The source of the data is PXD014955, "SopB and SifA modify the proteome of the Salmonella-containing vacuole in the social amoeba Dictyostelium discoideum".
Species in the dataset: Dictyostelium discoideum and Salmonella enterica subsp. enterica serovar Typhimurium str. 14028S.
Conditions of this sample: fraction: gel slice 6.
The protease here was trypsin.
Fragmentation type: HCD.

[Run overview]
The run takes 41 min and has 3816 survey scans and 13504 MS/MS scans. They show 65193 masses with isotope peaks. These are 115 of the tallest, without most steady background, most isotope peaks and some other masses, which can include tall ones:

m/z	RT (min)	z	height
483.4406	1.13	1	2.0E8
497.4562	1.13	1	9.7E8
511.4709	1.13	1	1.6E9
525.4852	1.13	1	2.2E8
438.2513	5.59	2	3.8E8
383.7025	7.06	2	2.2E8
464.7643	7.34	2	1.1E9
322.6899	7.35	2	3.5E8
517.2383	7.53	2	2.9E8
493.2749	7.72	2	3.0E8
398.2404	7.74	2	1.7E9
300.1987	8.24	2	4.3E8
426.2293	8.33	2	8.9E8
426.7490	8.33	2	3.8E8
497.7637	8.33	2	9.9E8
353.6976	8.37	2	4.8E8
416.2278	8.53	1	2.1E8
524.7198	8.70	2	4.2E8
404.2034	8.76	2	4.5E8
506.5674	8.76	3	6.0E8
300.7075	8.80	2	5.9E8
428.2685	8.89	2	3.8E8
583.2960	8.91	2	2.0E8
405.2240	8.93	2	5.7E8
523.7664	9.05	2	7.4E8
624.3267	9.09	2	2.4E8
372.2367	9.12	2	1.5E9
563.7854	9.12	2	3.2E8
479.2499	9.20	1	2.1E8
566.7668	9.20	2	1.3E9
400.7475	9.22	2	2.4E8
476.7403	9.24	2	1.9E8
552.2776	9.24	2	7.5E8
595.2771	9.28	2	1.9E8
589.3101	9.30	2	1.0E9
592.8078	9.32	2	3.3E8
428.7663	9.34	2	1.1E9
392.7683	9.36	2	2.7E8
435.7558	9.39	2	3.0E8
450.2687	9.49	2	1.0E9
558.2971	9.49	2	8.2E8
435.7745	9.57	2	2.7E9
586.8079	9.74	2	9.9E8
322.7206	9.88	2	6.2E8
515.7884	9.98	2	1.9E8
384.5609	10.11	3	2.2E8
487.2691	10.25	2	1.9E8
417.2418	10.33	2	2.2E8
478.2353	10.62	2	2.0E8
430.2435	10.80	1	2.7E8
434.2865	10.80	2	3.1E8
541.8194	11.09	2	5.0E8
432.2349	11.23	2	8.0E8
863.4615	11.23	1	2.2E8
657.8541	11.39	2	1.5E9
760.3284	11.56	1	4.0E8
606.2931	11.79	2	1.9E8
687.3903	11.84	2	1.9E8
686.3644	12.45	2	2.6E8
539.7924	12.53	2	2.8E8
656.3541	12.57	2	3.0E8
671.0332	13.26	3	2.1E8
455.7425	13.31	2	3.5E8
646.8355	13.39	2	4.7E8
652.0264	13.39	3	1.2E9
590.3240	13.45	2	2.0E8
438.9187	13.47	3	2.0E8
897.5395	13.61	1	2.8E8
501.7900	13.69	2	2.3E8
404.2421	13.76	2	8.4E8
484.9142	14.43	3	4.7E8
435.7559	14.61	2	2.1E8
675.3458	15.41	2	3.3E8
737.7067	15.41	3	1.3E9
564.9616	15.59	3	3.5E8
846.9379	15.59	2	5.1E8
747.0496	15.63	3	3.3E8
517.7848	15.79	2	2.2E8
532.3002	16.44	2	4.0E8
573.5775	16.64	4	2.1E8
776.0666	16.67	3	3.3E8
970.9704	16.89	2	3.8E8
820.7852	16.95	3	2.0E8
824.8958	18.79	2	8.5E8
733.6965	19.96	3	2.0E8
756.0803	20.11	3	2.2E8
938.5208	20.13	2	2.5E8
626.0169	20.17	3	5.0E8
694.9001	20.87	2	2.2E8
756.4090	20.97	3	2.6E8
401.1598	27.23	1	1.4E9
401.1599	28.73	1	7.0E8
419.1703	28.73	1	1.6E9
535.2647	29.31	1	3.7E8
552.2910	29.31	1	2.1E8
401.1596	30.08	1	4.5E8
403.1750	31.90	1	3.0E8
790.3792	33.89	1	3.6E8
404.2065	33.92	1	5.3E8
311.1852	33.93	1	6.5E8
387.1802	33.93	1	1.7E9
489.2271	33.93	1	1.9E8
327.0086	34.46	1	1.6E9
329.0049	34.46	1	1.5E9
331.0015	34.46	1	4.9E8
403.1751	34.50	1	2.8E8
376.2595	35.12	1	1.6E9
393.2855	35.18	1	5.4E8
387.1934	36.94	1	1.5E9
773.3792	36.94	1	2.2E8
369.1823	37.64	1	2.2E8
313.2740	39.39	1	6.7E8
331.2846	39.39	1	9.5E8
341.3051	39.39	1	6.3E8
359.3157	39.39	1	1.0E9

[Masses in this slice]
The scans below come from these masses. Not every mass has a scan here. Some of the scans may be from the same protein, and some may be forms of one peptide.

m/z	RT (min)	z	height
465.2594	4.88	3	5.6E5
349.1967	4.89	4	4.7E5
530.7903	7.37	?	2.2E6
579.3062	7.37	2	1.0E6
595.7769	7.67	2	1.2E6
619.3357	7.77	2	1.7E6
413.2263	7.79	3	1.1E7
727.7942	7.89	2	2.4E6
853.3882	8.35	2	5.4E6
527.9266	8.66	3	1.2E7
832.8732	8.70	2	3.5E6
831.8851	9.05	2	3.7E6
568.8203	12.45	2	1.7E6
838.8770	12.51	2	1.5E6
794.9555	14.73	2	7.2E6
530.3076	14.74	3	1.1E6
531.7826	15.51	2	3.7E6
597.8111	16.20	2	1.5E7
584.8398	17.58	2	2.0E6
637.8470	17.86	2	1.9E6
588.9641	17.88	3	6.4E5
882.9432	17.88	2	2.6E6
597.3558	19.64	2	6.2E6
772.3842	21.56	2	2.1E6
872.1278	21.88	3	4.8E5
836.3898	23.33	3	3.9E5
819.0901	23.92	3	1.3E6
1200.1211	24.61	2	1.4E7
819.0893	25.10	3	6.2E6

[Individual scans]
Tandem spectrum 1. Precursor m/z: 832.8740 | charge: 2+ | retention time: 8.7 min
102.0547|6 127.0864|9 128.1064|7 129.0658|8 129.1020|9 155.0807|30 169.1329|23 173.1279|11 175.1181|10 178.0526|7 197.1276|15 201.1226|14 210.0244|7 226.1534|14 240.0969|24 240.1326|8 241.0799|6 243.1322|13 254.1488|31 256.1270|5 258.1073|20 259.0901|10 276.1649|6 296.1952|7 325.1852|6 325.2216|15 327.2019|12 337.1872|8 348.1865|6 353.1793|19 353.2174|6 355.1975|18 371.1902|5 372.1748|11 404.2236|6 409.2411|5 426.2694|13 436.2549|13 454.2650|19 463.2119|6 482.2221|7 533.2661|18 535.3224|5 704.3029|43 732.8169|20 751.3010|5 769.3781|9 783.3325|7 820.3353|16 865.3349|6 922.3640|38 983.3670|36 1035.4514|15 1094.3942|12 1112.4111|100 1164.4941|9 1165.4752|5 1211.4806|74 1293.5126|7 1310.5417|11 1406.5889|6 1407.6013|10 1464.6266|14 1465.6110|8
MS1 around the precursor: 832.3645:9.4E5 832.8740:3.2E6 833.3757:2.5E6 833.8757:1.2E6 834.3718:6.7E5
Peak identities:
| m/z | ion |
|---|---|
| 102.05 | Imm-E |
| 127.09 | int(GP-CO) |
| 155.08 | int(GP) |
| 169.13 | int(PV-CO) |
| 173.13 | a2 |
| 175.12 | y1 |
| 197.13 | int(PV) |
| 201.12 | b2 |
| 240.10 | int(EQ-H2O) |
| 240.13 | b3-H2O |
| 254.15 | int(GPV) |
| 256.13 | int(TGP) |
| 258.11 | int(EQ) |
| 276.16 | y2 |
| 296.20 | int(PVV) |
| 327.20 | a4 |
| 337.19 | b4-H2O |
| 353.22 | int(GPVV) |
| 355.20 | b4 |
| 404.22 | y3 |
| 426.27 | a5 |
| 436.25 | b5-H2O |
| 454.27 | b5 |
| 533.27 | y4 |
| 535.32 | b6-H2O |
| 704.30 | y12(2+) |
| 732.82 | y13(2+) |
| 783.33 | y14(2+) |
| 820.34 | y7 |
| 983.37 | y8 |
| 1094.39 | y9-H2O |
| 1112.41 | y9 |
| 1211.48 | y10 |
| 1293.51 | y11-NH3 |
| 1310.54 | y11 |
| 1407.60 | y12 |
| 1464.63 | y13 |
Leading candidate: VTGPVVEM(+31.99)DGDEQTR - good, 90%
Source protein: Isocitrate dehydrogenase [NADP], mitochondrial (idhM, Q75JR2)

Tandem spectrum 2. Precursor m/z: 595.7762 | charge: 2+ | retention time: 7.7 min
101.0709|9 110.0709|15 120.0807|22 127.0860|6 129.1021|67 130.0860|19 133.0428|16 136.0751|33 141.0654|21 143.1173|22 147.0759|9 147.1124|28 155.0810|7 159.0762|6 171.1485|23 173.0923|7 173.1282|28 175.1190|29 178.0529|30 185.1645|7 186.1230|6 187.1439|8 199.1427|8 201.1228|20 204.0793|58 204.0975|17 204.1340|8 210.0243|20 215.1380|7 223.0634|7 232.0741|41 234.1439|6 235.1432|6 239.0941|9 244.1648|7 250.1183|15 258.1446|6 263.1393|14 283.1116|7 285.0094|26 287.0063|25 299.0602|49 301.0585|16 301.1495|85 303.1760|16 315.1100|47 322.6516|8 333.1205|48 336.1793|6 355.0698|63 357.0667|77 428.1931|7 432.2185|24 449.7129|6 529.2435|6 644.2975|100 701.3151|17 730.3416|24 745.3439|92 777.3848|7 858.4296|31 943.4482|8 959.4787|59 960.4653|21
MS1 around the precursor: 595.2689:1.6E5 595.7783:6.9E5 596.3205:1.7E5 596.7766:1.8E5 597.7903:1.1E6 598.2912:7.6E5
Peak identities:
| m/z | ion |
|---|---|
| 133.04 | a1 |
| 175.12 | y1 |
| 204.08 | a2 |
| 232.07 | b2 |
| 315.11 | b3-H2O |
| 322.65 | y5(2+) |
| 333.12 | b3 |
| 428.19 | b4-H2O |
| 432.22 | y3 |
| 529.24 | b5-H2O |
| 644.30 | b6 |
| 745.34 | y6 |
| 858.43 | y7 |
| 959.48 | y8 |
Leading candidate: C(+57.02)ATITPDE(+57.02)AR - tentative, 50%
Source protein: Isocitrate dehydrogenase [NADP], mitochondrial (idhM, Q75JR2) (or a close relative), if the peptide is right

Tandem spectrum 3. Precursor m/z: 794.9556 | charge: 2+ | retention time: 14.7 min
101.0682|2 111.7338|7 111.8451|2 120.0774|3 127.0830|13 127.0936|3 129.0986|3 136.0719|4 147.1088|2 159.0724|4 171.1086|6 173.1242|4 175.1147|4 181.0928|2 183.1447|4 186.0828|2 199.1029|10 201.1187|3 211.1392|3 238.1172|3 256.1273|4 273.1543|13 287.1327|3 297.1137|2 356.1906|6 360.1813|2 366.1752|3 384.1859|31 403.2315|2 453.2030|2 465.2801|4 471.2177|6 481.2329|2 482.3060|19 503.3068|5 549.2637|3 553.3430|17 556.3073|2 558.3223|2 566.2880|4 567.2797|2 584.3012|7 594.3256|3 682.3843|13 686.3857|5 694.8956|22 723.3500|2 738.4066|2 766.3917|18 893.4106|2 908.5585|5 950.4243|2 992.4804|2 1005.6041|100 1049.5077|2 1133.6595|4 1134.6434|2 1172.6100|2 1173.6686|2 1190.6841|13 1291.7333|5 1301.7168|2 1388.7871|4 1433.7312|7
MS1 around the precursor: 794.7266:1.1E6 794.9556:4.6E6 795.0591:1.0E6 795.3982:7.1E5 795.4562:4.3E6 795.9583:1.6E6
Peak identities:
| m/z | ion |
|---|---|
| 238.12 | int(PTG-H2O) |
| 256.13 | int(PTG) |
| 287.13 | int(TGQ) |
| 384.19 | int(PTGQ) |
| 465.28 | y4-NH3 |
| 482.31 | y4 |
| 503.31 | y9(2+) |
| 553.34 | y5 |
| 556.31 | a6 |
| 566.29 | b6-H2O |
| 567.28 | b6-NH3 |
| 584.30 | b6 |
| 594.33 | int(PTGQPI) |
| 682.38 | y6 |
| 686.39 | y13-NH3(2+) |
| 694.90 | y13(2+) |
| 738.41 | y14(2+) |
| 908.56 | y8 |
| 1005.60 | y9 |
| 1133.66 | y10 |
| 1173.67 | y11-NH3 |
| 1190.68 | y11 |
| 1291.73 | y12 |
| 1301.72 | b13 |
| 1388.79 | y13 |
Leading candidate: LSPTGQPIIEAPPIR - firm, 99%
Source protein: Probable endoplasmic reticulum-Golgi intermediate compartment protein 3 (ergic3, Q54DW2)

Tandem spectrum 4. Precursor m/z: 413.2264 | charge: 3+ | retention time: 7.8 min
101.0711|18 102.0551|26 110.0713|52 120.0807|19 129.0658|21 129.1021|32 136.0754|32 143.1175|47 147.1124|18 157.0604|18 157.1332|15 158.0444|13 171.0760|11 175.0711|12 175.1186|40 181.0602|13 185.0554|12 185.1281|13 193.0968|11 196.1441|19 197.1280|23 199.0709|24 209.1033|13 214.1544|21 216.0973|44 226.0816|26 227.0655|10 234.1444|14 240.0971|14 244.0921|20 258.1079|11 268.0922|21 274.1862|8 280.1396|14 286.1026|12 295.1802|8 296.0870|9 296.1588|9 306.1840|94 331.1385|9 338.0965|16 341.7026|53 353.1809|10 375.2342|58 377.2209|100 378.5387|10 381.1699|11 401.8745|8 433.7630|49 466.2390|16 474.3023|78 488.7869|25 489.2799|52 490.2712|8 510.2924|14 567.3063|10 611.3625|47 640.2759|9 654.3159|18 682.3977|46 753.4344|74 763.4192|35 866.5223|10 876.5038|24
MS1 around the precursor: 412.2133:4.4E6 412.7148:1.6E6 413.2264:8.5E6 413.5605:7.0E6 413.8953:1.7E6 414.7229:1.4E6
Peak identities:
| m/z | ion |
|---|---|
| 101.07 | Imm-Q |
| 102.06 | Imm-E |
| 110.07 | Imm-H |
| 157.13 | int(IA-CO) |
| 175.12 | y1 |
| 185.13 | int(IA) |
| 209.10 | int(AH) |
| 216.10 | a2 |
| 226.08 | b2-H2O |
| 227.07 | b2-NH3 |
| 240.10 | int(EQ-H2O) |
| 244.09 | b2 |
| 258.11 | int(EQ) |
| 274.19 | y2 |
| 280.14 | int(AAH) |
| 306.18 | y5(2+) |
| 341.70 | y6(2+) |
| 375.23 | y3 |
| 377.22 | y7(2+) |
| 433.76 | y8(2+) |
| 474.30 | y4 |
| 488.79 | y9-H2O(2+) |
| 489.28 | y9-NH3(2+) |
| 611.36 | y5 |
| 682.40 | y6 |
| 753.43 | y7 |
| 866.52 | y8 |
Leading candidate: NEQIAAHVTVR - firm, 99%
Source protein: Large ribosomal subunit protein uL5 (rpl11, P16168)

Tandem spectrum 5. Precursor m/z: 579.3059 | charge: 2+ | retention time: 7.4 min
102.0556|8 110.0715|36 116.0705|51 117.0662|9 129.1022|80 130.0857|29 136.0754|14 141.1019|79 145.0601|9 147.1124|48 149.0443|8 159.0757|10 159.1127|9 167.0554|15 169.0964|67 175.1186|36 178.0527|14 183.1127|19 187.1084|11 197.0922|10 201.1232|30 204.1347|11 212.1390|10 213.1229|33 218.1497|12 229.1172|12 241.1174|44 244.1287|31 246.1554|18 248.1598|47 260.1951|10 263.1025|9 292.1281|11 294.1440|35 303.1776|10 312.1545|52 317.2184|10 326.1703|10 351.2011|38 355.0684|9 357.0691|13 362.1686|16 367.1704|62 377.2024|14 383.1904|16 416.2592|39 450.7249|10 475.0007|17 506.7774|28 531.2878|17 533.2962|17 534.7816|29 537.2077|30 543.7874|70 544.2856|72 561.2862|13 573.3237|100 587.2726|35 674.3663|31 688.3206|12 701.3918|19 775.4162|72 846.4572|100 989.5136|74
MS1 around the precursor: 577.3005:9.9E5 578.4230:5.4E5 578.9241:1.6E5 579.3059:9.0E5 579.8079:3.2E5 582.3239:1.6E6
Peak identities:
| m/z | ion |
|---|---|
| 102.06 | Imm-E |
| 129.10 | y1-H2O |
| 130.09 | y1-NH3 |
| 141.10 | a2 |
| 147.11 | y1 |
| 169.10 | b2 |
| 201.12 | int(VE-CO) |
| 213.12 | int(PE(+14.02)-CO) |
| 229.12 | int(VE) |
| 241.12 | int(PE(+14.02)) |
| 248.16 | y2 |
| 294.14 | b3-H2O |
| 312.15 | b3 |
| 326.17 | int(PVE) |
| 377.20 | y3 |
| 383.19 | b4 |
| 534.78 | y10-H2O(2+) |
| 543.79 | y10(2+) |
| 544.29 | y10(2+) iso1 |
| 573.32 | y5 |
| 674.37 | y6 |
| 775.42 | y7 |
| 846.46 | y8 |
| 989.51 | y9 |
Leading candidate: APE(+14.02)ATTPVETK - good, 90%
Source protein: Large ribosomal subunit protein uL5 (rpl11, P16168)

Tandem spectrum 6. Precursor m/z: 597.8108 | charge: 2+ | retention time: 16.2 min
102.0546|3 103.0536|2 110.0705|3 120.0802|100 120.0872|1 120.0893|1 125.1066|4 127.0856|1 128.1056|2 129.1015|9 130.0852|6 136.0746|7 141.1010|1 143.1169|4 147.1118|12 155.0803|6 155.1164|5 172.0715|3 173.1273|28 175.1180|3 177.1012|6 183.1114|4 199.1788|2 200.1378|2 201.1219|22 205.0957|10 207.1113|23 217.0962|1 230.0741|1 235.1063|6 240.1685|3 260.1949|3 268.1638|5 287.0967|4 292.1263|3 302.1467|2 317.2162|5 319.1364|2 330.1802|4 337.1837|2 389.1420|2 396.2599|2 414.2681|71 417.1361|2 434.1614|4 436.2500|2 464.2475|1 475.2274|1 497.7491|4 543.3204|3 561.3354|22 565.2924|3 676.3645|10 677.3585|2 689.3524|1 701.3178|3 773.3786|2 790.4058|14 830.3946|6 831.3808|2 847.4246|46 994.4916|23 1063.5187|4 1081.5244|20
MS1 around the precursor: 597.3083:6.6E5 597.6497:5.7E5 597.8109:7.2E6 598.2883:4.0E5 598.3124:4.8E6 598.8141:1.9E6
Peak identities:
| m/z | ion |
|---|---|
| 120.08 | Imm-F |
| 127.09 | int(PG-CO) |
| 129.10 | y1-H2O |
| 130.09 | y1-NH3 |
| 147.11 | y1 |
| 155.08 | int(PG) |
| 172.07 | int(GN) |
| 173.13 | a2 |
| 177.10 | int(FG-CO) |
| 183.11 | b2-H2O |
| 201.12 | b2 |
| 205.10 | int(FG) |
| 207.11 | int(SF-CO) |
| 217.10 | int(SF-H2O) |
| 230.07 | int(ND) |
| 235.11 | int(SF) |
| 260.19 | y2 |
| 268.16 | int(PGI) |
| 287.10 | int(GND) |
| 292.13 | int(SFG) |
| 302.15 | int(FPG) |
| 317.22 | y3 |
| 319.14 | int(FGN) |
| 330.18 | b3-H2O |
| 396.26 | y4-H2O |
| 414.27 | y4 |
| 434.16 | int(FGND) |
| 497.75 | y9(2+) |
| 561.34 | y5 |
| 676.36 | y6 |
| 773.38 | y7-NH3 |
| 790.41 | y7 |
| 830.39 | y8-NH3 |
| 847.42 | y8 |
| 994.49 | y9 |
| 1063.52 | y10-H2O |
| 1081.52 | y10 |
Leading candidate: LSFGNDFPGIK - firm, 99%
Source protein: Probable endoplasmic reticulum-Golgi intermediate compartment protein 3 (ergic3, Q54DW2)

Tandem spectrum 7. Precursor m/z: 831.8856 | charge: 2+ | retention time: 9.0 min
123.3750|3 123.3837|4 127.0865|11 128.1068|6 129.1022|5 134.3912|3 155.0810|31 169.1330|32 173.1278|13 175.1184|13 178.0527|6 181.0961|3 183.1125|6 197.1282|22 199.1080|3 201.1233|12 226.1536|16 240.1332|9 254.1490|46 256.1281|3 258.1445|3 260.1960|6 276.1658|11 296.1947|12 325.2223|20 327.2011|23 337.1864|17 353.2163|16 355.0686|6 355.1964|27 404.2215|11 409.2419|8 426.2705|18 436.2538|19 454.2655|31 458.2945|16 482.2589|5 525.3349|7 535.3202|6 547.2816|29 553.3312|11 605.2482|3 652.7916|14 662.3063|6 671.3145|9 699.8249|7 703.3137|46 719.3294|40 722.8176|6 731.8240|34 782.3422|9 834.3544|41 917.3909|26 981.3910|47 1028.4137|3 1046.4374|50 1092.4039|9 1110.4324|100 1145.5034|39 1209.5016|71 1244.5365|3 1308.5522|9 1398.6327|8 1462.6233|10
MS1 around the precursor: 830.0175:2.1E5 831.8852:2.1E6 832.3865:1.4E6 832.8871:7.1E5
Against scan 1, this peptide measures about 1.98 Da lighter. The peaks in common include scan 1's b2, b4, b5, y1, y2 and y3. Shifted by that mass, divided by the ion's charge: that scan's y8 to 981.39, y9 to 1110.43, y10 to 1209.50, y12(2+) to 703.31, y13(2+) to 731.82.
Peak identities:
| m/z | ion |
|---|---|
| 127.09 | int(GP-CO) |
| 155.08 | int(GP) |
| 169.13 | int(PV-CO) |
| 173.13 | a2 |
| 175.12 | y1 |
| 183.11 | b2-H2O |
| 197.13 | int(PV) |
| 201.12 | b2 |
| 240.13 | b3-H2O |
| 254.15 | int(GPV) |
| 256.13 | int(TGP) |
| 258.14 | b3 |
| 276.17 | y2 |
| 296.19 | int(PVV) |
| 327.20 | a4 |
| 337.19 | b4-H2O |
| 353.22 | int(GPVV) |
| 355.20 | b4 |
| 404.22 | y3 |
| 426.27 | a5 |
| 436.25 | b5-H2O |
| 454.27 | b5 |
| 525.33 | a6 |
| 535.32 | b6-H2O |
| 547.28 | y4 |
| 553.33 | b6 |
| 605.25 | y10(2+) |
| 662.31 | y5 |
| 671.31 | y12-CH4SO(2+) |
| 699.82 | y13-CH4SO(2+) |
| 703.31 | y12(2+) |
| 719.33 | y6 |
| 722.82 | y13-H2O(2+) |
| 731.82 | y13(2+) |
| 782.34 | y14(2+) |
| 834.35 | y7 |
| 917.39 | y8-CH4SO |
| 981.39 | y8 |
| 1046.44 | y9-CH4SO |
| 1110.43 | y9 |
| 1145.50 | y10-CH4SO |
| 1209.50 | y10 |
Leading candidate: VTGPVVEM(+15.99)DGDE(+14.02)QTR - good, 90%
Source protein: Isocitrate dehydrogenase [NADP], mitochondrial (idhM, Q75JR2)

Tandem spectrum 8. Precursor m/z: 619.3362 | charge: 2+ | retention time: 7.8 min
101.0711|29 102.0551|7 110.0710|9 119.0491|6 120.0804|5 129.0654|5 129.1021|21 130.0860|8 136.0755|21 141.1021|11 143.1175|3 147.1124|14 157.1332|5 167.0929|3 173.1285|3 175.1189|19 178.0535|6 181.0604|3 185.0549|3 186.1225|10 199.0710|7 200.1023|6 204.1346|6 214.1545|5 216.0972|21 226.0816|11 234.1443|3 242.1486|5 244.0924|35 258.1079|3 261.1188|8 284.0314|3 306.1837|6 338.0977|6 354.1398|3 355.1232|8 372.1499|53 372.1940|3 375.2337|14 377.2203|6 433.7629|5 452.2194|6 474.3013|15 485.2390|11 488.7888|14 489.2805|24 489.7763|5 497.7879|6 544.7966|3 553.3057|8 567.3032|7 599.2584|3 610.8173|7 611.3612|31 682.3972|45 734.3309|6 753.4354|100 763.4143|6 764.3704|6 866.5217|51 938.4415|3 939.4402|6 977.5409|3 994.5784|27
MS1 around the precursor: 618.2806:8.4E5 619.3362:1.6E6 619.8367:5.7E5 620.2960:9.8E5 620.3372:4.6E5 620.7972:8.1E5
Same neutral mass as scan 4, in a different charge state and at about the same time. Recurring here: that scan's y4, y5, y5(2+), y6, y7, y7(2+), y8 and y8(2+).
Peak identities:
| m/z | ion |
|---|---|
| 101.07 | Imm-Q |
| 102.06 | Imm-E |
| 110.07 | Imm-H |
| 175.12 | y1 |
| 214.15 | int(QI-CO) |
| 216.10 | a2 |
| 226.08 | b2-H2O |
| 242.15 | int(QI) |
| 244.09 | b2 |
| 258.11 | int(EQ) |
| 306.18 | y5(2+) |
| 354.14 | b3-H2O |
| 355.12 | b3-NH3 |
| 372.15 | b3 |
| 375.23 | y3 |
| 377.22 | y7(2+) |
| 433.76 | y8(2+) |
| 474.30 | y4 |
| 485.24 | b4 |
| 488.79 | y9-H2O(2+) |
| 489.28 | y9-NH3(2+) |
| 497.79 | y9(2+) |
| 553.31 | y10-H2O(2+) |
| 610.82 | prec-NH3(2+) |
| 611.36 | y5 |
| 682.40 | y6 |
| 753.44 | y7 |
| 764.37 | b7 |
| 866.52 | y8 |
| 977.54 | y9-NH3 |
| 994.58 | y9 |
Leading candidate: NEQIAAHVTVR - firm, 99%
Source protein: Large ribosomal subunit protein uL5 (rpl11, P16168)

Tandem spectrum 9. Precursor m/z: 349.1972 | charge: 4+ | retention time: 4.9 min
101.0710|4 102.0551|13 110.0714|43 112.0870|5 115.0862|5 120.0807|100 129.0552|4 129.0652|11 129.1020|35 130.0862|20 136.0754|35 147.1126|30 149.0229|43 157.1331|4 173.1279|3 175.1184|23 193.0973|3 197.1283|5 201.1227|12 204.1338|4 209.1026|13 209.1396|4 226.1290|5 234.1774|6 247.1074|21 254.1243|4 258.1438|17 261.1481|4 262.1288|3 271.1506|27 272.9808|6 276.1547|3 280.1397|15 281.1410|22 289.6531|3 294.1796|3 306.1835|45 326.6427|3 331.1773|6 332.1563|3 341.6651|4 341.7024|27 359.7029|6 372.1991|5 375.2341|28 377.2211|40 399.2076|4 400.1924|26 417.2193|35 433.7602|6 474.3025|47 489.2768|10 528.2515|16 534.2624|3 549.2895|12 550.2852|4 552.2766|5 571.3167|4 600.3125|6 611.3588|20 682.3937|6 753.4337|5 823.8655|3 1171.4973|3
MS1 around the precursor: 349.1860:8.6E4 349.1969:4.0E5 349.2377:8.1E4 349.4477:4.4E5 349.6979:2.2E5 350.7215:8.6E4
Relative to scan 8, this peptide measures about 156.10 Da heavier. The peaks in common include scan 8's y3, y4, y5, y5(2+), y6, y7, y7(2+) and y8(2+). Shifted by that mass: that scan's b2 to 400.19 (b3 here), b3 to 528.25 (b4 here).
Peak identities:
| m/z | ion |
|---|---|
| 101.07 | Imm-Q |
| 102.06 | Imm-E |
| 110.07 | Imm-H |
| 112.09 | Imm-R-NH3 |
| 173.13 | int(VT-CO) |
| 175.12 | y1 |
| 201.12 | int(VT) |
| 209.10 | int(AH) |
| 254.12 | b2-NH3 |
| 271.15 | b2 |
| 280.14 | int(AAH) |
| 306.18 | y5(2+) |
| 341.70 | y6(2+) |
| 372.20 | a3 |
| 375.23 | y3 |
| 377.22 | y7(2+) |
| 400.19 | b3 |
| 433.76 | y8(2+) |
| 474.30 | y4 |
| 489.28 | y9-NH3(2+) |
| 528.25 | b4 |
| 552.28 | b10-NH3(2+) |
| 611.36 | y5 |
| 682.39 | y6 |
| 753.43 | y7 |
Leading candidate: RNEQIAAHVTVR - firm, 99%
Source protein: Large ribosomal subunit protein uL5 (rpl11, P16168)

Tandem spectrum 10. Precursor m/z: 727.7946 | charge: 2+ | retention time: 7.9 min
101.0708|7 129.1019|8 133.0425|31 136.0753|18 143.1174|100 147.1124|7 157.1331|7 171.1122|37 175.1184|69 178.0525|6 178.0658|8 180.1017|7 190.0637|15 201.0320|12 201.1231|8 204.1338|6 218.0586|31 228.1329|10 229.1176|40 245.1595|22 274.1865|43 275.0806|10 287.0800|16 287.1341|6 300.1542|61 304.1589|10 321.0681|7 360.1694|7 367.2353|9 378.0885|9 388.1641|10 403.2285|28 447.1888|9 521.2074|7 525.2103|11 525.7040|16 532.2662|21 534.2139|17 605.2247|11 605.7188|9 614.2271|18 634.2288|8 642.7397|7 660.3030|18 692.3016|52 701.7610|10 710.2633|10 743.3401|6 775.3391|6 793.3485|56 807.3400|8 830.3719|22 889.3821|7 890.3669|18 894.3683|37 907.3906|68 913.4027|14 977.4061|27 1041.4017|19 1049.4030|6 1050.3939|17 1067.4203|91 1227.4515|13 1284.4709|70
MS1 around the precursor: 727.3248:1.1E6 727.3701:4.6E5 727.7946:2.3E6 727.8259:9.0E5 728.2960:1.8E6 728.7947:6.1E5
Peak identities:
| m/z | ion |
|---|---|
| 133.04 | Imm-C(cam) |
| 143.12 | a2 |
| 171.11 | b2 |
| 175.12 | y1 |
| 190.06 | int(GC(+57.02)-CO) |
| 201.12 | int(EV-CO) |
| 218.06 | int(GC(+57.02)) |
| 228.13 | b3 |
| 229.12 | int(EV) |
| 274.19 | y2 |
| 275.08 | int(C(+57.02)N) |
| 321.07 | int(C(+57.02)C(+57.02)) |
| 360.17 | a4 |
| 378.09 | int(GC(+57.02)C(+57.02)) |
| 388.16 | b4 |
| 403.23 | y3 |
| 525.21 | y8-H2O(2+) |
| 525.70 | y8-NH3(2+) |
| 532.27 | y4 |
| 534.21 | y8(2+) |
| 605.22 | y9-H2O(2+) |
| 605.72 | y9-NH3(2+) |
| 614.23 | y9(2+) |
| 634.23 | y10-NH3(2+) |
| 642.74 | y10(2+) |
| 692.30 | y5 |
| 775.34 | y6-H2O |
| 793.35 | y6 |
| 889.38 | y7-H2O |
| 890.37 | y7-NH3 |
| 907.39 | y7 |
| 1049.40 | y8-H2O |
| 1050.39 | y8-NH3 |
| 1067.42 | y8 |
| 1227.45 | y9 |
| 1284.47 | y10 |
Leading candidate: GIGC(+57.02)C(+57.02)NTC(+57.02)EEVR - firm, 99%
Source protein: Probable endoplasmic reticulum-Golgi intermediate compartment protein 3 (ergic3, Q54DW2)

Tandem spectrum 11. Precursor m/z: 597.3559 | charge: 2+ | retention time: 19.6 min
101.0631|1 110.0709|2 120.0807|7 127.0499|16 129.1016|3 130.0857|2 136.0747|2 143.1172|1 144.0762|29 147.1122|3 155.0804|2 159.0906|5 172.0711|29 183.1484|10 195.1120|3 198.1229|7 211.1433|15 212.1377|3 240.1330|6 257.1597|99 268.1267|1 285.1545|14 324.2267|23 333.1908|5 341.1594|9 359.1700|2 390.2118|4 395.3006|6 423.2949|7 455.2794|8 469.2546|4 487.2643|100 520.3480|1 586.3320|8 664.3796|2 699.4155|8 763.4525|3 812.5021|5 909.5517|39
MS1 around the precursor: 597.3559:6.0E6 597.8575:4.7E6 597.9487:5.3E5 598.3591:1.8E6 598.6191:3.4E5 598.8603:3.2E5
Peak identities:
| m/z | ion |
|---|---|
| 129.10 | y1-H2O |
| 130.09 | y1-NH3 |
| 144.08 | a1 |
| 147.11 | y1 |
| 155.08 | int(PG) |
| 159.09 | Imm-W |
| 172.07 | b1 |
| 183.15 | int(LP-CO) |
| 211.14 | int(LP) |
| 257.16 | a2 |
| 268.13 | b2-NH3 |
| 285.15 | b2 |
| 324.23 | int(LPL) |
| 333.19 | y2 |
| 341.16 | int(PGW) |
| 390.21 | y3 |
| 423.29 | int(PLLV) |
| 455.28 | y8(2+) |
| 469.25 | y4-H2O |
| 487.26 | y4 |
| 520.35 | int(PLLVP) |
| 586.33 | y5 |
| 699.42 | y6 |
| 812.50 | y7 |
| 909.55 | y8 |
Leading candidate: (+57.02)-NLPLLVPGWK - good, 85%
Source protein: Isocitrate dehydrogenase [NADP], mitochondrial (idhM, Q75JR2)

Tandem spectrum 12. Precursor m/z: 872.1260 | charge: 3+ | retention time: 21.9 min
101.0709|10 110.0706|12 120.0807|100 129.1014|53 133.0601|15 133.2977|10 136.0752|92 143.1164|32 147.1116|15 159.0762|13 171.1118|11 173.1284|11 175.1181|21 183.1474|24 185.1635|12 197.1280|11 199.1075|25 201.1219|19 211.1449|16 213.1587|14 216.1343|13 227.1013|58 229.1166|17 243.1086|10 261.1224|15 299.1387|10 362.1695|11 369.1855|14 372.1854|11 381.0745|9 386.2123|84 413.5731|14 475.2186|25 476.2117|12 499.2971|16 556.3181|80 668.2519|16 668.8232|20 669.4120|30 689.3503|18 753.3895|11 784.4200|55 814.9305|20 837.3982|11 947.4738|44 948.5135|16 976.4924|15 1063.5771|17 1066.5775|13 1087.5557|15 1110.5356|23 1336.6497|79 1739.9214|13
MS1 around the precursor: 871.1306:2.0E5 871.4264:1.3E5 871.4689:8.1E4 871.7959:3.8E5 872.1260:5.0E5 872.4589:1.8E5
Peak identities:
| m/z | ion |
|---|---|
| 120.08 | Imm-F |
| 136.08 | Imm-Y |
| 143.12 | int(LG-CO) |
| 171.11 | int(LG) |
| 175.12 | y1 |
| 183.15 | int(LP-CO) |
| 199.11 | b2-NH3 |
| 201.12 | int(DI-CO) |
| 211.14 | int(LP) |
| 216.13 | b2 |
| 227.10 | int(PE) |
| 229.12 | int(DI) |
| 261.12 | int(PY) |
| 369.19 | y3-NH3 |
| 386.21 | y3 |
| 475.22 | int(PYVD) |
| 499.30 | y4 |
| 556.32 | y5 |
| 668.25 | int(PEYYD) |
| 668.82 | y11(2+) |
| 689.35 | int(PYVDIT) |
| 784.42 | y7 |
| 1063.58 | b9 |
| 1336.65 | y11 |
Leading candidate: SKLIFPYVDITPEYYDLGLPNR as its M+1 isotope - good, 90%
Source protein: Isocitrate dehydrogenase [NADP], mitochondrial (idhM, Q75JR2)

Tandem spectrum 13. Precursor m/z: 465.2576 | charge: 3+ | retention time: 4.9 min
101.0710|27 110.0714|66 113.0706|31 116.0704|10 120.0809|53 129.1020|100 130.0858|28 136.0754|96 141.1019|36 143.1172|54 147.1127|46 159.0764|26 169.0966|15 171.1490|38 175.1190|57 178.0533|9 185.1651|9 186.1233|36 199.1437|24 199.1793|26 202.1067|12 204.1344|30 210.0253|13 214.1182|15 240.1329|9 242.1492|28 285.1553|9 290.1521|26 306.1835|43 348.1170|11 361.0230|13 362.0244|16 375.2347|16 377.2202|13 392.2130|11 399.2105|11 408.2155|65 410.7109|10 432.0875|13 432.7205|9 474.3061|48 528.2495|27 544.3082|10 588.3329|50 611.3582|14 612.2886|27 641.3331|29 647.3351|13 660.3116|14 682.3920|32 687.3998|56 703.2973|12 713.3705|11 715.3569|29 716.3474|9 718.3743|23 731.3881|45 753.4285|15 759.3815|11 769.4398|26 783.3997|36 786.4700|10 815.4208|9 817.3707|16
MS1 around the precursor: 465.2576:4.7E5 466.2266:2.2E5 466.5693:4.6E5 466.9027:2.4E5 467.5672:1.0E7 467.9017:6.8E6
The same neutral mass as scan 9, in a different charge state and at about the same time. Recurring here: scan 9's y1, y3, y4, y5, y5(2+), y6, y7 and y7(2+).
Peak identities:
| m/z | ion |
|---|---|
| 101.07 | Imm-Q |
| 110.07 | Imm-H |
| 175.12 | y1 |
| 306.18 | y5(2+) |
| 375.23 | y3 |
| 377.22 | y7(2+) |
| 392.21 | b7(2+) |
| 474.31 | y4 |
| 528.25 | b4 |
| 611.36 | y5 |
| 641.33 | b5 |
| 682.39 | y6 |
| 753.43 | y7 |
| 783.40 | b7 |
Leading candidate: RNEQIAAHVTVR - good, 90%
Source protein: Large ribosomal subunit protein uL5 (rpl11, P16168)

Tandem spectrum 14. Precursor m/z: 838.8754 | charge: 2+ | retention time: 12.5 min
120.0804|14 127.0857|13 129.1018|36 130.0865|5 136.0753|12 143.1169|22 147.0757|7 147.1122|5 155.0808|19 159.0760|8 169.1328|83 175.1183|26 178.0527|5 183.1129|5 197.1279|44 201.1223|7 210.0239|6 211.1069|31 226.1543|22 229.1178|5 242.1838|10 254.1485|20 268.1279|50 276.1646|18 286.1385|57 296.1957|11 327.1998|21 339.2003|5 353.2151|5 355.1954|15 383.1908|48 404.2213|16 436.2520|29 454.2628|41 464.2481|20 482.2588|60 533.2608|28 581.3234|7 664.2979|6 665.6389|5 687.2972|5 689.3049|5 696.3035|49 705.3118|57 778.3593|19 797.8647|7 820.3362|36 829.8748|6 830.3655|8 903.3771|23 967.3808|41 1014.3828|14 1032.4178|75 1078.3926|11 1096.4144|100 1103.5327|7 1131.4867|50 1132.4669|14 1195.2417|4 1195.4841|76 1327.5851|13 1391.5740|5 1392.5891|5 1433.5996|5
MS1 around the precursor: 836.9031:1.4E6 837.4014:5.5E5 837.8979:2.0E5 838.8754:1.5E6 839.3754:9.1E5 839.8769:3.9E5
Relative to scan 7, the neutral mass is about 13.98 Da heavier. Recurring here: scan 7's y1, y2 and y3.
Peak identities:
| m/z | ion |
|---|---|
| 127.09 | int(GP-CO) |
| 155.08 | int(GP) |
| 159.08 | int(TG) |
| 169.13 | int(PV-CO) |
| 175.12 | y1 |
| 197.13 | int(PV) |
| 201.12 | a2 |
| 211.11 | b2-H2O |
| 229.12 | b2 |
| 254.15 | int(GPV) |
| 268.13 | b3-H2O |
| 276.16 | y2 |
| 286.14 | b3 |
| 296.20 | int(PVV) |
| 353.22 | int(GPVV) |
| 355.20 | a4 |
| 383.19 | b4 |
| 404.22 | y3 |
| 454.26 | a5 |
| 464.25 | b5-H2O |
| 482.26 | b5 |
| 533.26 | y4 |
| 581.32 | b6 |
| 687.30 | y6-H2O |
| 696.30 | y12(2+) |
| 705.31 | y6 |
| 820.34 | y7 |
| 829.87 | prec-H2O(2+) |
| 830.37 | prec-NH3(2+) |
| 903.38 | y8-CH4SO |
| 967.38 | y8 |
| 1032.42 | y9-CH4SO |
| 1078.39 | y9-H2O |
| 1096.41 | y9 |
| 1131.49 | y10-CH4SO |
| 1195.48 | y10 |
Leading candidate: (+27.99)-VTGPVVEM(+15.99)DGDEQTR - good, 85%
Source protein: Isocitrate dehydrogenase [NADP], mitochondrial (idhM, Q75JR2)

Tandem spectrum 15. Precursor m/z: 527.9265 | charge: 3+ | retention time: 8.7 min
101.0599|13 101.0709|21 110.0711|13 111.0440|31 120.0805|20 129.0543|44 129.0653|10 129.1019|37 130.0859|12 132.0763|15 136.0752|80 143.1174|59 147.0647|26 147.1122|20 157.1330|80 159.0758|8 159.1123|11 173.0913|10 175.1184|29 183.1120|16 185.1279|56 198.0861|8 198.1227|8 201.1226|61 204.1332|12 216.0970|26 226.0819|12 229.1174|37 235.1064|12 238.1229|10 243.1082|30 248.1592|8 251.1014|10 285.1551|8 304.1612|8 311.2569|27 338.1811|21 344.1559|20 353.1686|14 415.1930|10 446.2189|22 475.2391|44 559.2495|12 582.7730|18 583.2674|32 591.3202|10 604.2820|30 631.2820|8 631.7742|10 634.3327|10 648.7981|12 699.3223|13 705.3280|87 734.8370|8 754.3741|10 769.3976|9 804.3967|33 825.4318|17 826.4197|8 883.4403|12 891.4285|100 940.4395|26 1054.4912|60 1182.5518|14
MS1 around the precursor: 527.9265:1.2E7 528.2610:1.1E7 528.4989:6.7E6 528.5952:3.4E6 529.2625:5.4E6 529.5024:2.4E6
Peak identities:
| m/z | ion |
|---|---|
| 101.07 | Imm-Q |
| 110.07 | Imm-H |
| 136.08 | Imm-Y |
| 157.13 | a2 |
| 173.09 | int(AT) |
| 175.12 | y1 |
| 183.11 | int(VT-H2O) |
| 185.13 | b2 |
| 198.09 | int(TN-H2O) |
| 201.12 | int(VT) |
| 216.10 | int(TN) |
| 238.12 | y3(2+) |
| 243.11 | int(NQ) |
| 251.10 | int(YS) |
| 338.18 | y2 |
| 344.16 | int(TNQ) |
| 353.17 | y5(2+) |
| 415.19 | int(ATNQ) |
| 446.22 | y7(2+) |
| 475.24 | y3 |
| 582.77 | y9-H2O(2+) |
| 583.27 | y9-NH3(2+) |
| 604.28 | y4 |
| 648.80 | y10(2+) |
| 699.32 | y11(2+) |
| 705.33 | y5 |
| 734.84 | y12(2+) |
| 804.40 | y6 |
| 891.43 | y7 |
| 1054.49 | y8 |
| 1182.55 | y9 |
Leading candidate: IATNQYSVTEHYR - firm, 99%
Source protein: Probable endoplasmic reticulum-Golgi intermediate compartment protein 3 (ergic3, Q54DW2)

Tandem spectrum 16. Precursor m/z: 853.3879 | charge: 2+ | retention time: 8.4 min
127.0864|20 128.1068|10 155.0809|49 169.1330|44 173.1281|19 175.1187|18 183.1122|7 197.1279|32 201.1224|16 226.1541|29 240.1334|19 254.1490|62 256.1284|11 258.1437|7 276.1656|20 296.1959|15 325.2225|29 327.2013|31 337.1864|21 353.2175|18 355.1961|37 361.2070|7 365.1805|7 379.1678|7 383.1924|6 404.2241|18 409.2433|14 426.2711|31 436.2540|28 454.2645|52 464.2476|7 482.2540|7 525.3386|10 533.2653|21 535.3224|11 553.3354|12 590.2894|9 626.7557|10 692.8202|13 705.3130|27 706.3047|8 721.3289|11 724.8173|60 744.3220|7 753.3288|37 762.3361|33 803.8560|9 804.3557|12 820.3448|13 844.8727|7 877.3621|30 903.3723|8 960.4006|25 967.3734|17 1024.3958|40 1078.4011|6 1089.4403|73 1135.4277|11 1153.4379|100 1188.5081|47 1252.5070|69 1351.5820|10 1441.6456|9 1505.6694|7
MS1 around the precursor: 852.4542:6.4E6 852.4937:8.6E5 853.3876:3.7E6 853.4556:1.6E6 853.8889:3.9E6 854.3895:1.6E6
Relative to scan 14, this peptide measures about 29.02 Da heavier. Recurring here: that scan's y1, y2, y3 and y4. Moved by the same mass: scan 14's b2 to 258.14 (b3 here).
Peak identities:
| m/z | ion |
|---|---|
| 127.09 | int(GP-CO) |
| 155.08 | int(GP) |
| 169.13 | int(PV-CO) |
| 173.13 | a2 |
| 175.12 | y1 |
| 183.11 | b2-H2O |
| 197.13 | int(PV) |
| 201.12 | b2 |
| 240.13 | b3-H2O |
| 254.15 | int(GPV) |
| 256.13 | int(TGP) |
| 258.14 | b3 |
| 276.17 | y2 |
| 296.20 | int(PVV) |
| 327.20 | a4 |
| 337.19 | b4-H2O |
| 353.22 | int(GPVV) |
| 355.20 | b4 |
| 404.22 | y3 |
| 426.27 | a5 |
| 436.25 | b5-H2O |
| 454.26 | b5 |
| 525.34 | a6 |
| 533.27 | y4 |
| 535.32 | b6-H2O |
| 553.34 | b6 |
| 626.76 | y10(2+) |
| 692.82 | y12-CH4SO(2+) |
| 705.31 | y5 |
| 721.33 | y13-CH4SO(2+) |
| 724.82 | y12(2+) |
| 744.32 | y6-H2O |
| 753.33 | y13(2+) |
| 762.34 | y6 |
| 803.86 | y14(2+) |
| 804.36 | y14(2+) iso1 |
| 844.87 | prec-NH3(2+) |
| 877.36 | y7 |
| 960.40 | y8-CH4SO |
| 1024.40 | y8 |
| 1089.44 | y9-CH4SO |
| 1135.43 | y9-H2O |
| 1153.44 | y9 |
| 1188.51 | y10-CH4SO |
| 1252.51 | y10 |
| 1351.58 | y11 |
| 1441.65 | y13-CH4SO |
Leading candidate: VTGPVVEM(+15.99)DGD(+57.02)EQTR - tentative, 50% / VTGPVVEM(+15.99)DGDE(+57.02)QTR - speculative, 20%
Positional isomers that this scan does not fully resolve.
Source protein: Isocitrate dehydrogenase [NADP], mitochondrial (idhM, Q75JR2), if the peptide is right

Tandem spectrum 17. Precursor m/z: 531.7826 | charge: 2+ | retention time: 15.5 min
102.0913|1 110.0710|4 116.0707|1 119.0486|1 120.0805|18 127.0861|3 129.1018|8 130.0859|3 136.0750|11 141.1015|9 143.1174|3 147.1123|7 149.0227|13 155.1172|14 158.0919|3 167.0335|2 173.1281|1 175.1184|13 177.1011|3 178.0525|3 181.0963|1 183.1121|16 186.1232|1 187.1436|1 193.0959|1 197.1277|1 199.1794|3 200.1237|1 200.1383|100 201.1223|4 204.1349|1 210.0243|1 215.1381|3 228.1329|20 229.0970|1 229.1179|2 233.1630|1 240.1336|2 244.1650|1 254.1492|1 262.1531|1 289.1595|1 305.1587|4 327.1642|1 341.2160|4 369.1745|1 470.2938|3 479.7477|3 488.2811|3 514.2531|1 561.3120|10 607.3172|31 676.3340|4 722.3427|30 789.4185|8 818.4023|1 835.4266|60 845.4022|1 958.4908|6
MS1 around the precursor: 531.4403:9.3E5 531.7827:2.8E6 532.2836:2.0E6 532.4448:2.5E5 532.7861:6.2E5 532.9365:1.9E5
Peak identities:
| m/z | ion |
|---|---|
| 120.08 | Imm-F |
| 158.09 | y1-NH3 |
| 175.12 | y1 |
| 200.14 | a2 |
| 201.12 | int(LD-CO) |
| 228.13 | b2 |
| 229.12 | int(LD) |
| 305.16 | y2-NH3 |
| 341.22 | b3 |
| 607.32 | y5 |
| 722.34 | y6 |
| 818.40 | y7-NH3 |
| 835.43 | y7 |
Leading candidate: NILDGT(+27.99)VFR - good, 85%
Source protein: Isocitrate dehydrogenase [NADP], mitochondrial (idhM, Q75JR2)

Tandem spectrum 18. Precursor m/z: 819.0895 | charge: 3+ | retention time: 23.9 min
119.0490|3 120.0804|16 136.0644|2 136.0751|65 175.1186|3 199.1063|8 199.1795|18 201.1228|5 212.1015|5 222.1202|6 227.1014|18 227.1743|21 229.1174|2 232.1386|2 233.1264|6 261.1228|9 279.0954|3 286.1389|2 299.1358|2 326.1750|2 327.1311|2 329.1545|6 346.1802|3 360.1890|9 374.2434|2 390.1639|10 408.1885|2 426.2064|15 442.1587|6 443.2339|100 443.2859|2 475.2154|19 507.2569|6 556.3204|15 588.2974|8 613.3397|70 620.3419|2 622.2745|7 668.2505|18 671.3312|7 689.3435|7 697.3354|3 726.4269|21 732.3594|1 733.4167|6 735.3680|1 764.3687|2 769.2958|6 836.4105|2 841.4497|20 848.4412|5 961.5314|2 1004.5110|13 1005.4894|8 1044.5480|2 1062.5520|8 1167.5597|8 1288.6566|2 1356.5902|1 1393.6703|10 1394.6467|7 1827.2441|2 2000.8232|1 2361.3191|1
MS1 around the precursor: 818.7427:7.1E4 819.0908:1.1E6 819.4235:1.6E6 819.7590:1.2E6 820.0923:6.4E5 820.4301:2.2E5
Peak identities: -
Leading candidate: no confident match

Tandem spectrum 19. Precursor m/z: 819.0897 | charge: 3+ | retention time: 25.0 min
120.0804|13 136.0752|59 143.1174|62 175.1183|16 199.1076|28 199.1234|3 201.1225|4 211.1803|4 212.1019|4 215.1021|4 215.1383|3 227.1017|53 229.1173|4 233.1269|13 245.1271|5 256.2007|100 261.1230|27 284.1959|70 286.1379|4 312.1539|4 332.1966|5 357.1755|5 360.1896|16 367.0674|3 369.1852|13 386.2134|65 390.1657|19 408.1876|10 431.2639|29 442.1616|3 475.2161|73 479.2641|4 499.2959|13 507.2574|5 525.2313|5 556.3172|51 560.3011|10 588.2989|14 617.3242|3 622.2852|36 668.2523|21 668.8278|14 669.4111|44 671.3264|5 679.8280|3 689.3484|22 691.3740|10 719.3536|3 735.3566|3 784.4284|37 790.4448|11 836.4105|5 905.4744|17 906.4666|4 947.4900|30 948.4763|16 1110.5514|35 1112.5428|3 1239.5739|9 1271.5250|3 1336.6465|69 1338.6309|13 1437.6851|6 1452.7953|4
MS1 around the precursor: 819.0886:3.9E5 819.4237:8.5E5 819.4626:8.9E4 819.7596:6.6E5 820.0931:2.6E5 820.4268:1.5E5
Peak identities:
| m/z | ion |
|---|---|
| 120.08 | Imm-F |
| 136.08 | Imm-Y |
| 143.12 | a1 |
| 175.12 | y1 |
| 199.11 | int(TP) |
| 201.12 | int(DI-CO) |
| 212.10 | int(PN) |
| 215.10 | int(VD) |
| 215.14 | int(IT) |
| 227.10 | int(PE) |
| 229.12 | int(DI) |
| 233.13 | int(PY-CO) |
| 245.13 | int(FP) |
| 256.20 | a2 |
| 261.12 | int(PY) |
| 284.20 | b2 |
| 286.14 | int(DLG) |
| 360.19 | int(PYV) |
| 369.19 | y3-NH3 |
| 386.21 | y3 |
| 390.17 | int(PEY) |
| 408.19 | int(FPY) |
| 431.26 | b3 |
| 442.16 | int(YYD) |
| 475.22 | int(PYVD) |
| 499.30 | y4 |
| 507.26 | int(FPYV) |
| 556.32 | y5 |
| 588.30 | int(PYVDI) |
| 668.25 | int(PEYYD) |
| 668.83 | y11(2+) |
| 689.35 | int(PYVDIT) |
| 691.37 | b5 |
| 719.35 | y12(2+) |
| 784.43 | y7 |
| 790.44 | b6 |
| 905.47 | b7 |
| 947.49 | y8 |
| 1110.55 | y9 |
| 1336.65 | y11 |
| 1437.69 | y12 |
Leading candidate: (+57.02)-LIFPYVDITPEYYDLGLPNR - fair, 70%
Source protein: Isocitrate dehydrogenase [NADP], mitochondrial (idhM, Q75JR2), if the peptide is right

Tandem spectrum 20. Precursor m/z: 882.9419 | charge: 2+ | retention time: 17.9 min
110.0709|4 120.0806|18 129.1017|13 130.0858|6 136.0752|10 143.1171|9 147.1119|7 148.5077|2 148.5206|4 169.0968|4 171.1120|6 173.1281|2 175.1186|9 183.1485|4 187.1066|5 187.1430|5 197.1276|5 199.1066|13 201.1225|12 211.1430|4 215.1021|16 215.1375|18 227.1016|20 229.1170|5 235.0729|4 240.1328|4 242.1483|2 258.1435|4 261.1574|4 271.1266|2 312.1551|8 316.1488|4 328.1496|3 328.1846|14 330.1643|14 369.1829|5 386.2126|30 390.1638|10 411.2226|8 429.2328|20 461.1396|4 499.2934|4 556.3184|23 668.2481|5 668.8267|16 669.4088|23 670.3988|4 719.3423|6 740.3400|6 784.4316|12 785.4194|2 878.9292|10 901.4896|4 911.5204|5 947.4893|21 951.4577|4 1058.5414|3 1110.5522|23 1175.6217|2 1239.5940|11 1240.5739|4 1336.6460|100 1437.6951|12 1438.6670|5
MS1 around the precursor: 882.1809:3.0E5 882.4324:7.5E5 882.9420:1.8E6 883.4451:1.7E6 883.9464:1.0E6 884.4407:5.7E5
Peak identities:
| m/z | ion |
|---|---|
| 136.08 | Imm-Y |
| 143.12 | int(LG-CO) |
| 171.11 | int(LG) |
| 175.12 | y1 |
| 183.15 | int(LP-CO) |
| 187.11 | a2 |
| 187.14 | int(IT-CO) |
| 197.13 | int(IT-H2O) |
| 199.11 | int(TP) |
| 201.12 | int(DI-CO) |
| 211.14 | int(LP) |
| 215.10 | b2 |
| 215.14 | int(IT) |
| 227.10 | int(PE) |
| 229.12 | int(DI) |
| 312.16 | int(DIT-H2O) |
| 328.15 | int(TPE) |
| 328.18 | b3 |
| 330.16 | int(DIT) |
| 369.18 | y3-NH3 |
| 386.21 | y3 |
| 390.16 | int(PEY) |
| 411.22 | b4-H2O |
| 429.23 | b4 |
| 499.29 | y4 |
| 556.32 | y5 |
| 668.25 | int(PEYYD) |
| 668.83 | y11(2+) |
| 784.43 | y7 |
| 947.49 | y8 |
| 1110.55 | y9 |
| 1239.59 | y10 |
| 1336.65 | y11 |
| 1437.70 | y12 |
Leading candidate: VDITPEYYDLGLPNR - firm, 99%
Source protein: Isocitrate dehydrogenase [NADP], mitochondrial (idhM, Q75JR2)

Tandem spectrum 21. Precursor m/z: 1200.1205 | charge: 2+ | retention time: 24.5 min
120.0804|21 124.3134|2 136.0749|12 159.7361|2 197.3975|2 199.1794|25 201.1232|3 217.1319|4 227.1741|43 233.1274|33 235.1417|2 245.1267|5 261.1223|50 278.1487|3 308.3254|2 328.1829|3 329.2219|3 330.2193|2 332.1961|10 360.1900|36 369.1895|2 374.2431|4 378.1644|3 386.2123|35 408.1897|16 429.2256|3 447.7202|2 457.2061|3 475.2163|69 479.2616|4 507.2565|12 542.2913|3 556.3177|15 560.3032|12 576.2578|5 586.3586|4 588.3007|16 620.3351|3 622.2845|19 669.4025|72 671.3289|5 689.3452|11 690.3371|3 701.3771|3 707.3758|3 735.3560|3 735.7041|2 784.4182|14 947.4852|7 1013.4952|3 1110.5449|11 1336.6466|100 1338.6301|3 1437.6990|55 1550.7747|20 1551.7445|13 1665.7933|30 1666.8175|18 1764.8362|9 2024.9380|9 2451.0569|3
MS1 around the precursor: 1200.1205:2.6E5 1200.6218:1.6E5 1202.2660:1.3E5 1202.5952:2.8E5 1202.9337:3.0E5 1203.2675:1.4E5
Peak identities:
| m/z | ion |
|---|---|
| 120.08 | Imm-F |
| 136.07 | Imm-Y |
| 199.18 | a2 |
| 217.13 | int(FP-CO) |
| 227.17 | b2 |
| 233.13 | int(PY-CO) |
| 245.13 | int(FP) |
| 261.12 | int(PY) |
| 328.18 | int(VDI) |
| 360.19 | int(PYV) |
| 369.19 | y3-NH3 |
| 374.24 | b3 |
| 378.16 | int(YVD) |
| 386.21 | y3 |
| 408.19 | int(FPY) |
| 475.22 | int(PYVD) |
| 507.26 | int(FPYV) |
| 556.32 | y5 |
| 588.30 | int(PYVDI) |
| 669.40 | y6 |
| 689.35 | int(PYVDIT) |
| 784.42 | y7 |
| 947.49 | y8 |
| 1110.54 | y9 |
| 1336.65 | y11 |
| 1437.70 | y12 |
| 1550.77 | y13 |
| 1665.79 | y14 |
| 1764.84 | y15 |
Leading candidate: LIFPYVDITPEYYDLGLPNR as its M+1 isotope - firm, 99%
Source protein: Isocitrate dehydrogenase [NADP], mitochondrial (idhM, Q75JR2)

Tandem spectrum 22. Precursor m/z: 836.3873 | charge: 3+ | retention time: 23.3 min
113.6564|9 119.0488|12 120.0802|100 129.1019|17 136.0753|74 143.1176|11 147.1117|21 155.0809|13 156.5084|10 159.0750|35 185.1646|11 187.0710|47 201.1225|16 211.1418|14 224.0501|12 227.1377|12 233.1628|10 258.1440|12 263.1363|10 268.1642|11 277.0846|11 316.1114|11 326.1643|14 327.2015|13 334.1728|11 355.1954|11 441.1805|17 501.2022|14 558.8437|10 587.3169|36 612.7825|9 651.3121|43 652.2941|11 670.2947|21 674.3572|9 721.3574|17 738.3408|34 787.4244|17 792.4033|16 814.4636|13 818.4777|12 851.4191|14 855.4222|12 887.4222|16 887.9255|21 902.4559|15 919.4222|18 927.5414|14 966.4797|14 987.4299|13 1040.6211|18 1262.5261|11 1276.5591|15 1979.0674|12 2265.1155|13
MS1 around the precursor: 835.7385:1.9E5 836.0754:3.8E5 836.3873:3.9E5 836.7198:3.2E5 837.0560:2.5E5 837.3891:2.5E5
Peak identities:
| m/z | ion |
|---|---|
| 120.08 | Imm-F |
| 129.10 | y1-H2O |
| 136.08 | Imm-Y |
| 147.11 | y1 |
| 155.08 | int(PG) |
| 159.08 | a2 |
| 187.07 | b2 |
| 201.12 | int(LS) |
| 211.14 | int(LP) |
| 258.14 | int(SGL) |
| 268.16 | int(GLP) |
| 316.11 | b3 |
| 326.16 | y5(2+) |
| 355.20 | int(PSGL) |
| 441.18 | y3 |
| 651.31 | y5 |
| 652.29 | b7-H2O |
| 670.29 | b7 |
| 738.34 | y6 |
| 851.42 | y7 |
| 887.42 | y15-CH4SO(2+) |
| 887.93 | y15-CH4SO(2+) iso1 |
| 919.42 | y15(2+) |
| 966.48 | y8 |
| 1276.56 | y10 |
Leading candidate: GEEPSGLPGLFFM(+15.99)YDLSPIMM(+31.99)K - speculative, 20% / GEEPSGLPGLFFM(+15.99)YDLSPIM(+31.99)MK - speculative, 20%
Positional isomers that this scan does not fully resolve.
Source protein: Probable endoplasmic reticulum-Golgi intermediate compartment protein 3 (ergic3, Q54DW2), if the peptide is right

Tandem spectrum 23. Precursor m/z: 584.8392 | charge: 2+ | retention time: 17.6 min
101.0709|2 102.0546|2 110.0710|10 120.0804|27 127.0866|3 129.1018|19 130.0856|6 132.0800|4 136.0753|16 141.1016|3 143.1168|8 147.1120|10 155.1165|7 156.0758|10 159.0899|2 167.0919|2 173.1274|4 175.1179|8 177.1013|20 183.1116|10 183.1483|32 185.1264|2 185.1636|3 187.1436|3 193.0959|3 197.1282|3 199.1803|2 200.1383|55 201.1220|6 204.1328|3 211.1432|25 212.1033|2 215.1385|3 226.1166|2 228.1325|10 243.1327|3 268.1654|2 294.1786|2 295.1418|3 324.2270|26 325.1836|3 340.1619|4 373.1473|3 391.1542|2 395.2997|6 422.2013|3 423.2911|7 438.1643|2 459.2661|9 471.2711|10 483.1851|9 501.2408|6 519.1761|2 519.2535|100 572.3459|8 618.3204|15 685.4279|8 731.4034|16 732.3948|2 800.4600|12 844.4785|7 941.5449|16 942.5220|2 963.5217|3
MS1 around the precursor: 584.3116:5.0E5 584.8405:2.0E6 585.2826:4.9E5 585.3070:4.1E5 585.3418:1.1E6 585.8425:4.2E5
Peak identities:
| m/z | ion |
|---|---|
| 129.10 | y1-H2O |
| 130.09 | y1-NH3 |
| 147.11 | y1 |
| 159.09 | Imm-W |
| 183.15 | int(LP-CO) |
| 197.13 | int(VP) |
| 200.14 | a2 |
| 211.14 | int(LP) |
| 228.13 | b2 |
| 324.23 | int(LPL) |
| 325.18 | b3 |
| 373.15 | int(PGW(+31.99)) |
| 422.20 | y3 |
| 423.29 | int(PLLV) |
| 471.27 | y8(2+) |
| 501.24 | y4-H2O |
| 519.25 | y4 |
| 618.32 | y5 |
| 731.40 | y6 |
| 844.48 | y7 |
| 941.54 | y8 |
Leading candidate: NLPLLVPGW(+31.99)K - good, 85%
Source protein: Isocitrate dehydrogenase [NADP], mitochondrial (idhM, Q75JR2)

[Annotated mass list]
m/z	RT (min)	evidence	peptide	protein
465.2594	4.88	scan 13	RNEQIAAHVTVR	rpl11
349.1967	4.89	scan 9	RNEQIAAHVTVR	rpl11
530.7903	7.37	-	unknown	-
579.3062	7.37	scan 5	APE(+14.02)ATTPVETK	rpl11
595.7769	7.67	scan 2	C(+57.02)ATITPDE(+57.02)AR (uncertain)	idhM (or a close relative), if the peptide is right
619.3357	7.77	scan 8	NEQIAAHVTVR	rpl11
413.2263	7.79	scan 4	NEQIAAHVTVR	rpl11
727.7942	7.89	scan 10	GIGC(+57.02)C(+57.02)NTC(+57.02)EEVR	ergic3
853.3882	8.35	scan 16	VTGPVVEM(+15.99)DGD(+57.02)EQTR (uncertain)	idhM, if the peptide is right
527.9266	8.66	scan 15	IATNQYSVTEHYR	ergic3
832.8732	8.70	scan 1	VTGPVVEM(+31.99)DGDEQTR	idhM
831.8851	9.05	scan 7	VTGPVVEM(+15.99)DGDE(+14.02)QTR	idhM
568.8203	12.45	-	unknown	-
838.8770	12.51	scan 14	(+27.99)-VTGPVVEM(+15.99)DGDEQTR	idhM
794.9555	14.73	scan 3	LSPTGQPIIEAPPIR	ergic3
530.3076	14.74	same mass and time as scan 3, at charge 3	LSPTGQPIIEAPPIR	ergic3
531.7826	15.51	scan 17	NILDGT(+27.99)VFR	idhM
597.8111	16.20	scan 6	LSFGNDFPGIK	ergic3
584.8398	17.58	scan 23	NLPLLVPGW(+31.99)K	idhM
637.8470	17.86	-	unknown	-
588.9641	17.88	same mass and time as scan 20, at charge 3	VDITPEYYDLGLPNR	idhM
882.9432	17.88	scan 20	VDITPEYYDLGLPNR	idhM
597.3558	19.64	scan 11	(+57.02)-NLPLLVPGWK	idhM
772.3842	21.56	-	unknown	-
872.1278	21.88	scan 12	SKLIFPYVDITPEYYDLGLPNR as its M+1 isotope	idhM
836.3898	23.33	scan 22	GEEPSGLPGLFFM(+15.99)YDLSPIMM(+31.99)K (only a guess)	ergic3, if the peptide is right
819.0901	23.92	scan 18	unknown	-
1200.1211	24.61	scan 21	LIFPYVDITPEYYDLGLPNR as its M+1 isotope	idhM
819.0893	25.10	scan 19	(+57.02)-LIFPYVDITPEYYDLGLPNR (uncertain)	idhM, if the peptide is right

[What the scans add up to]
- Scans 1, 7, 11, 12, 14, 17, 20, 21 and 23: 6 peptides of Isocitrate dehydrogenase [NADP], mitochondrial (idhM, Q75JR2). These scans cover residues 29-43, 51-72, 124-132 and 139-148 of its 428 residues. Scans 2, 16 and 19 may belong here too.
- Scans 3, 6, 10 and 15: 4 peptides of Probable endoplasmic reticulum-Golgi intermediate compartment protein 3 (ergic3, Q54DW2). These scans cover residues 107-121, 152-163, 248-258 and 294-306 of its 383 residues. Scan 22 may belong here too.
- Scans 4, 5, 8, 9 and 13: 3 peptides of Large ribosomal subunit protein uL5 (rpl11, P16168). These scans cover residues 17-27 and 87-98 of its 202 residues.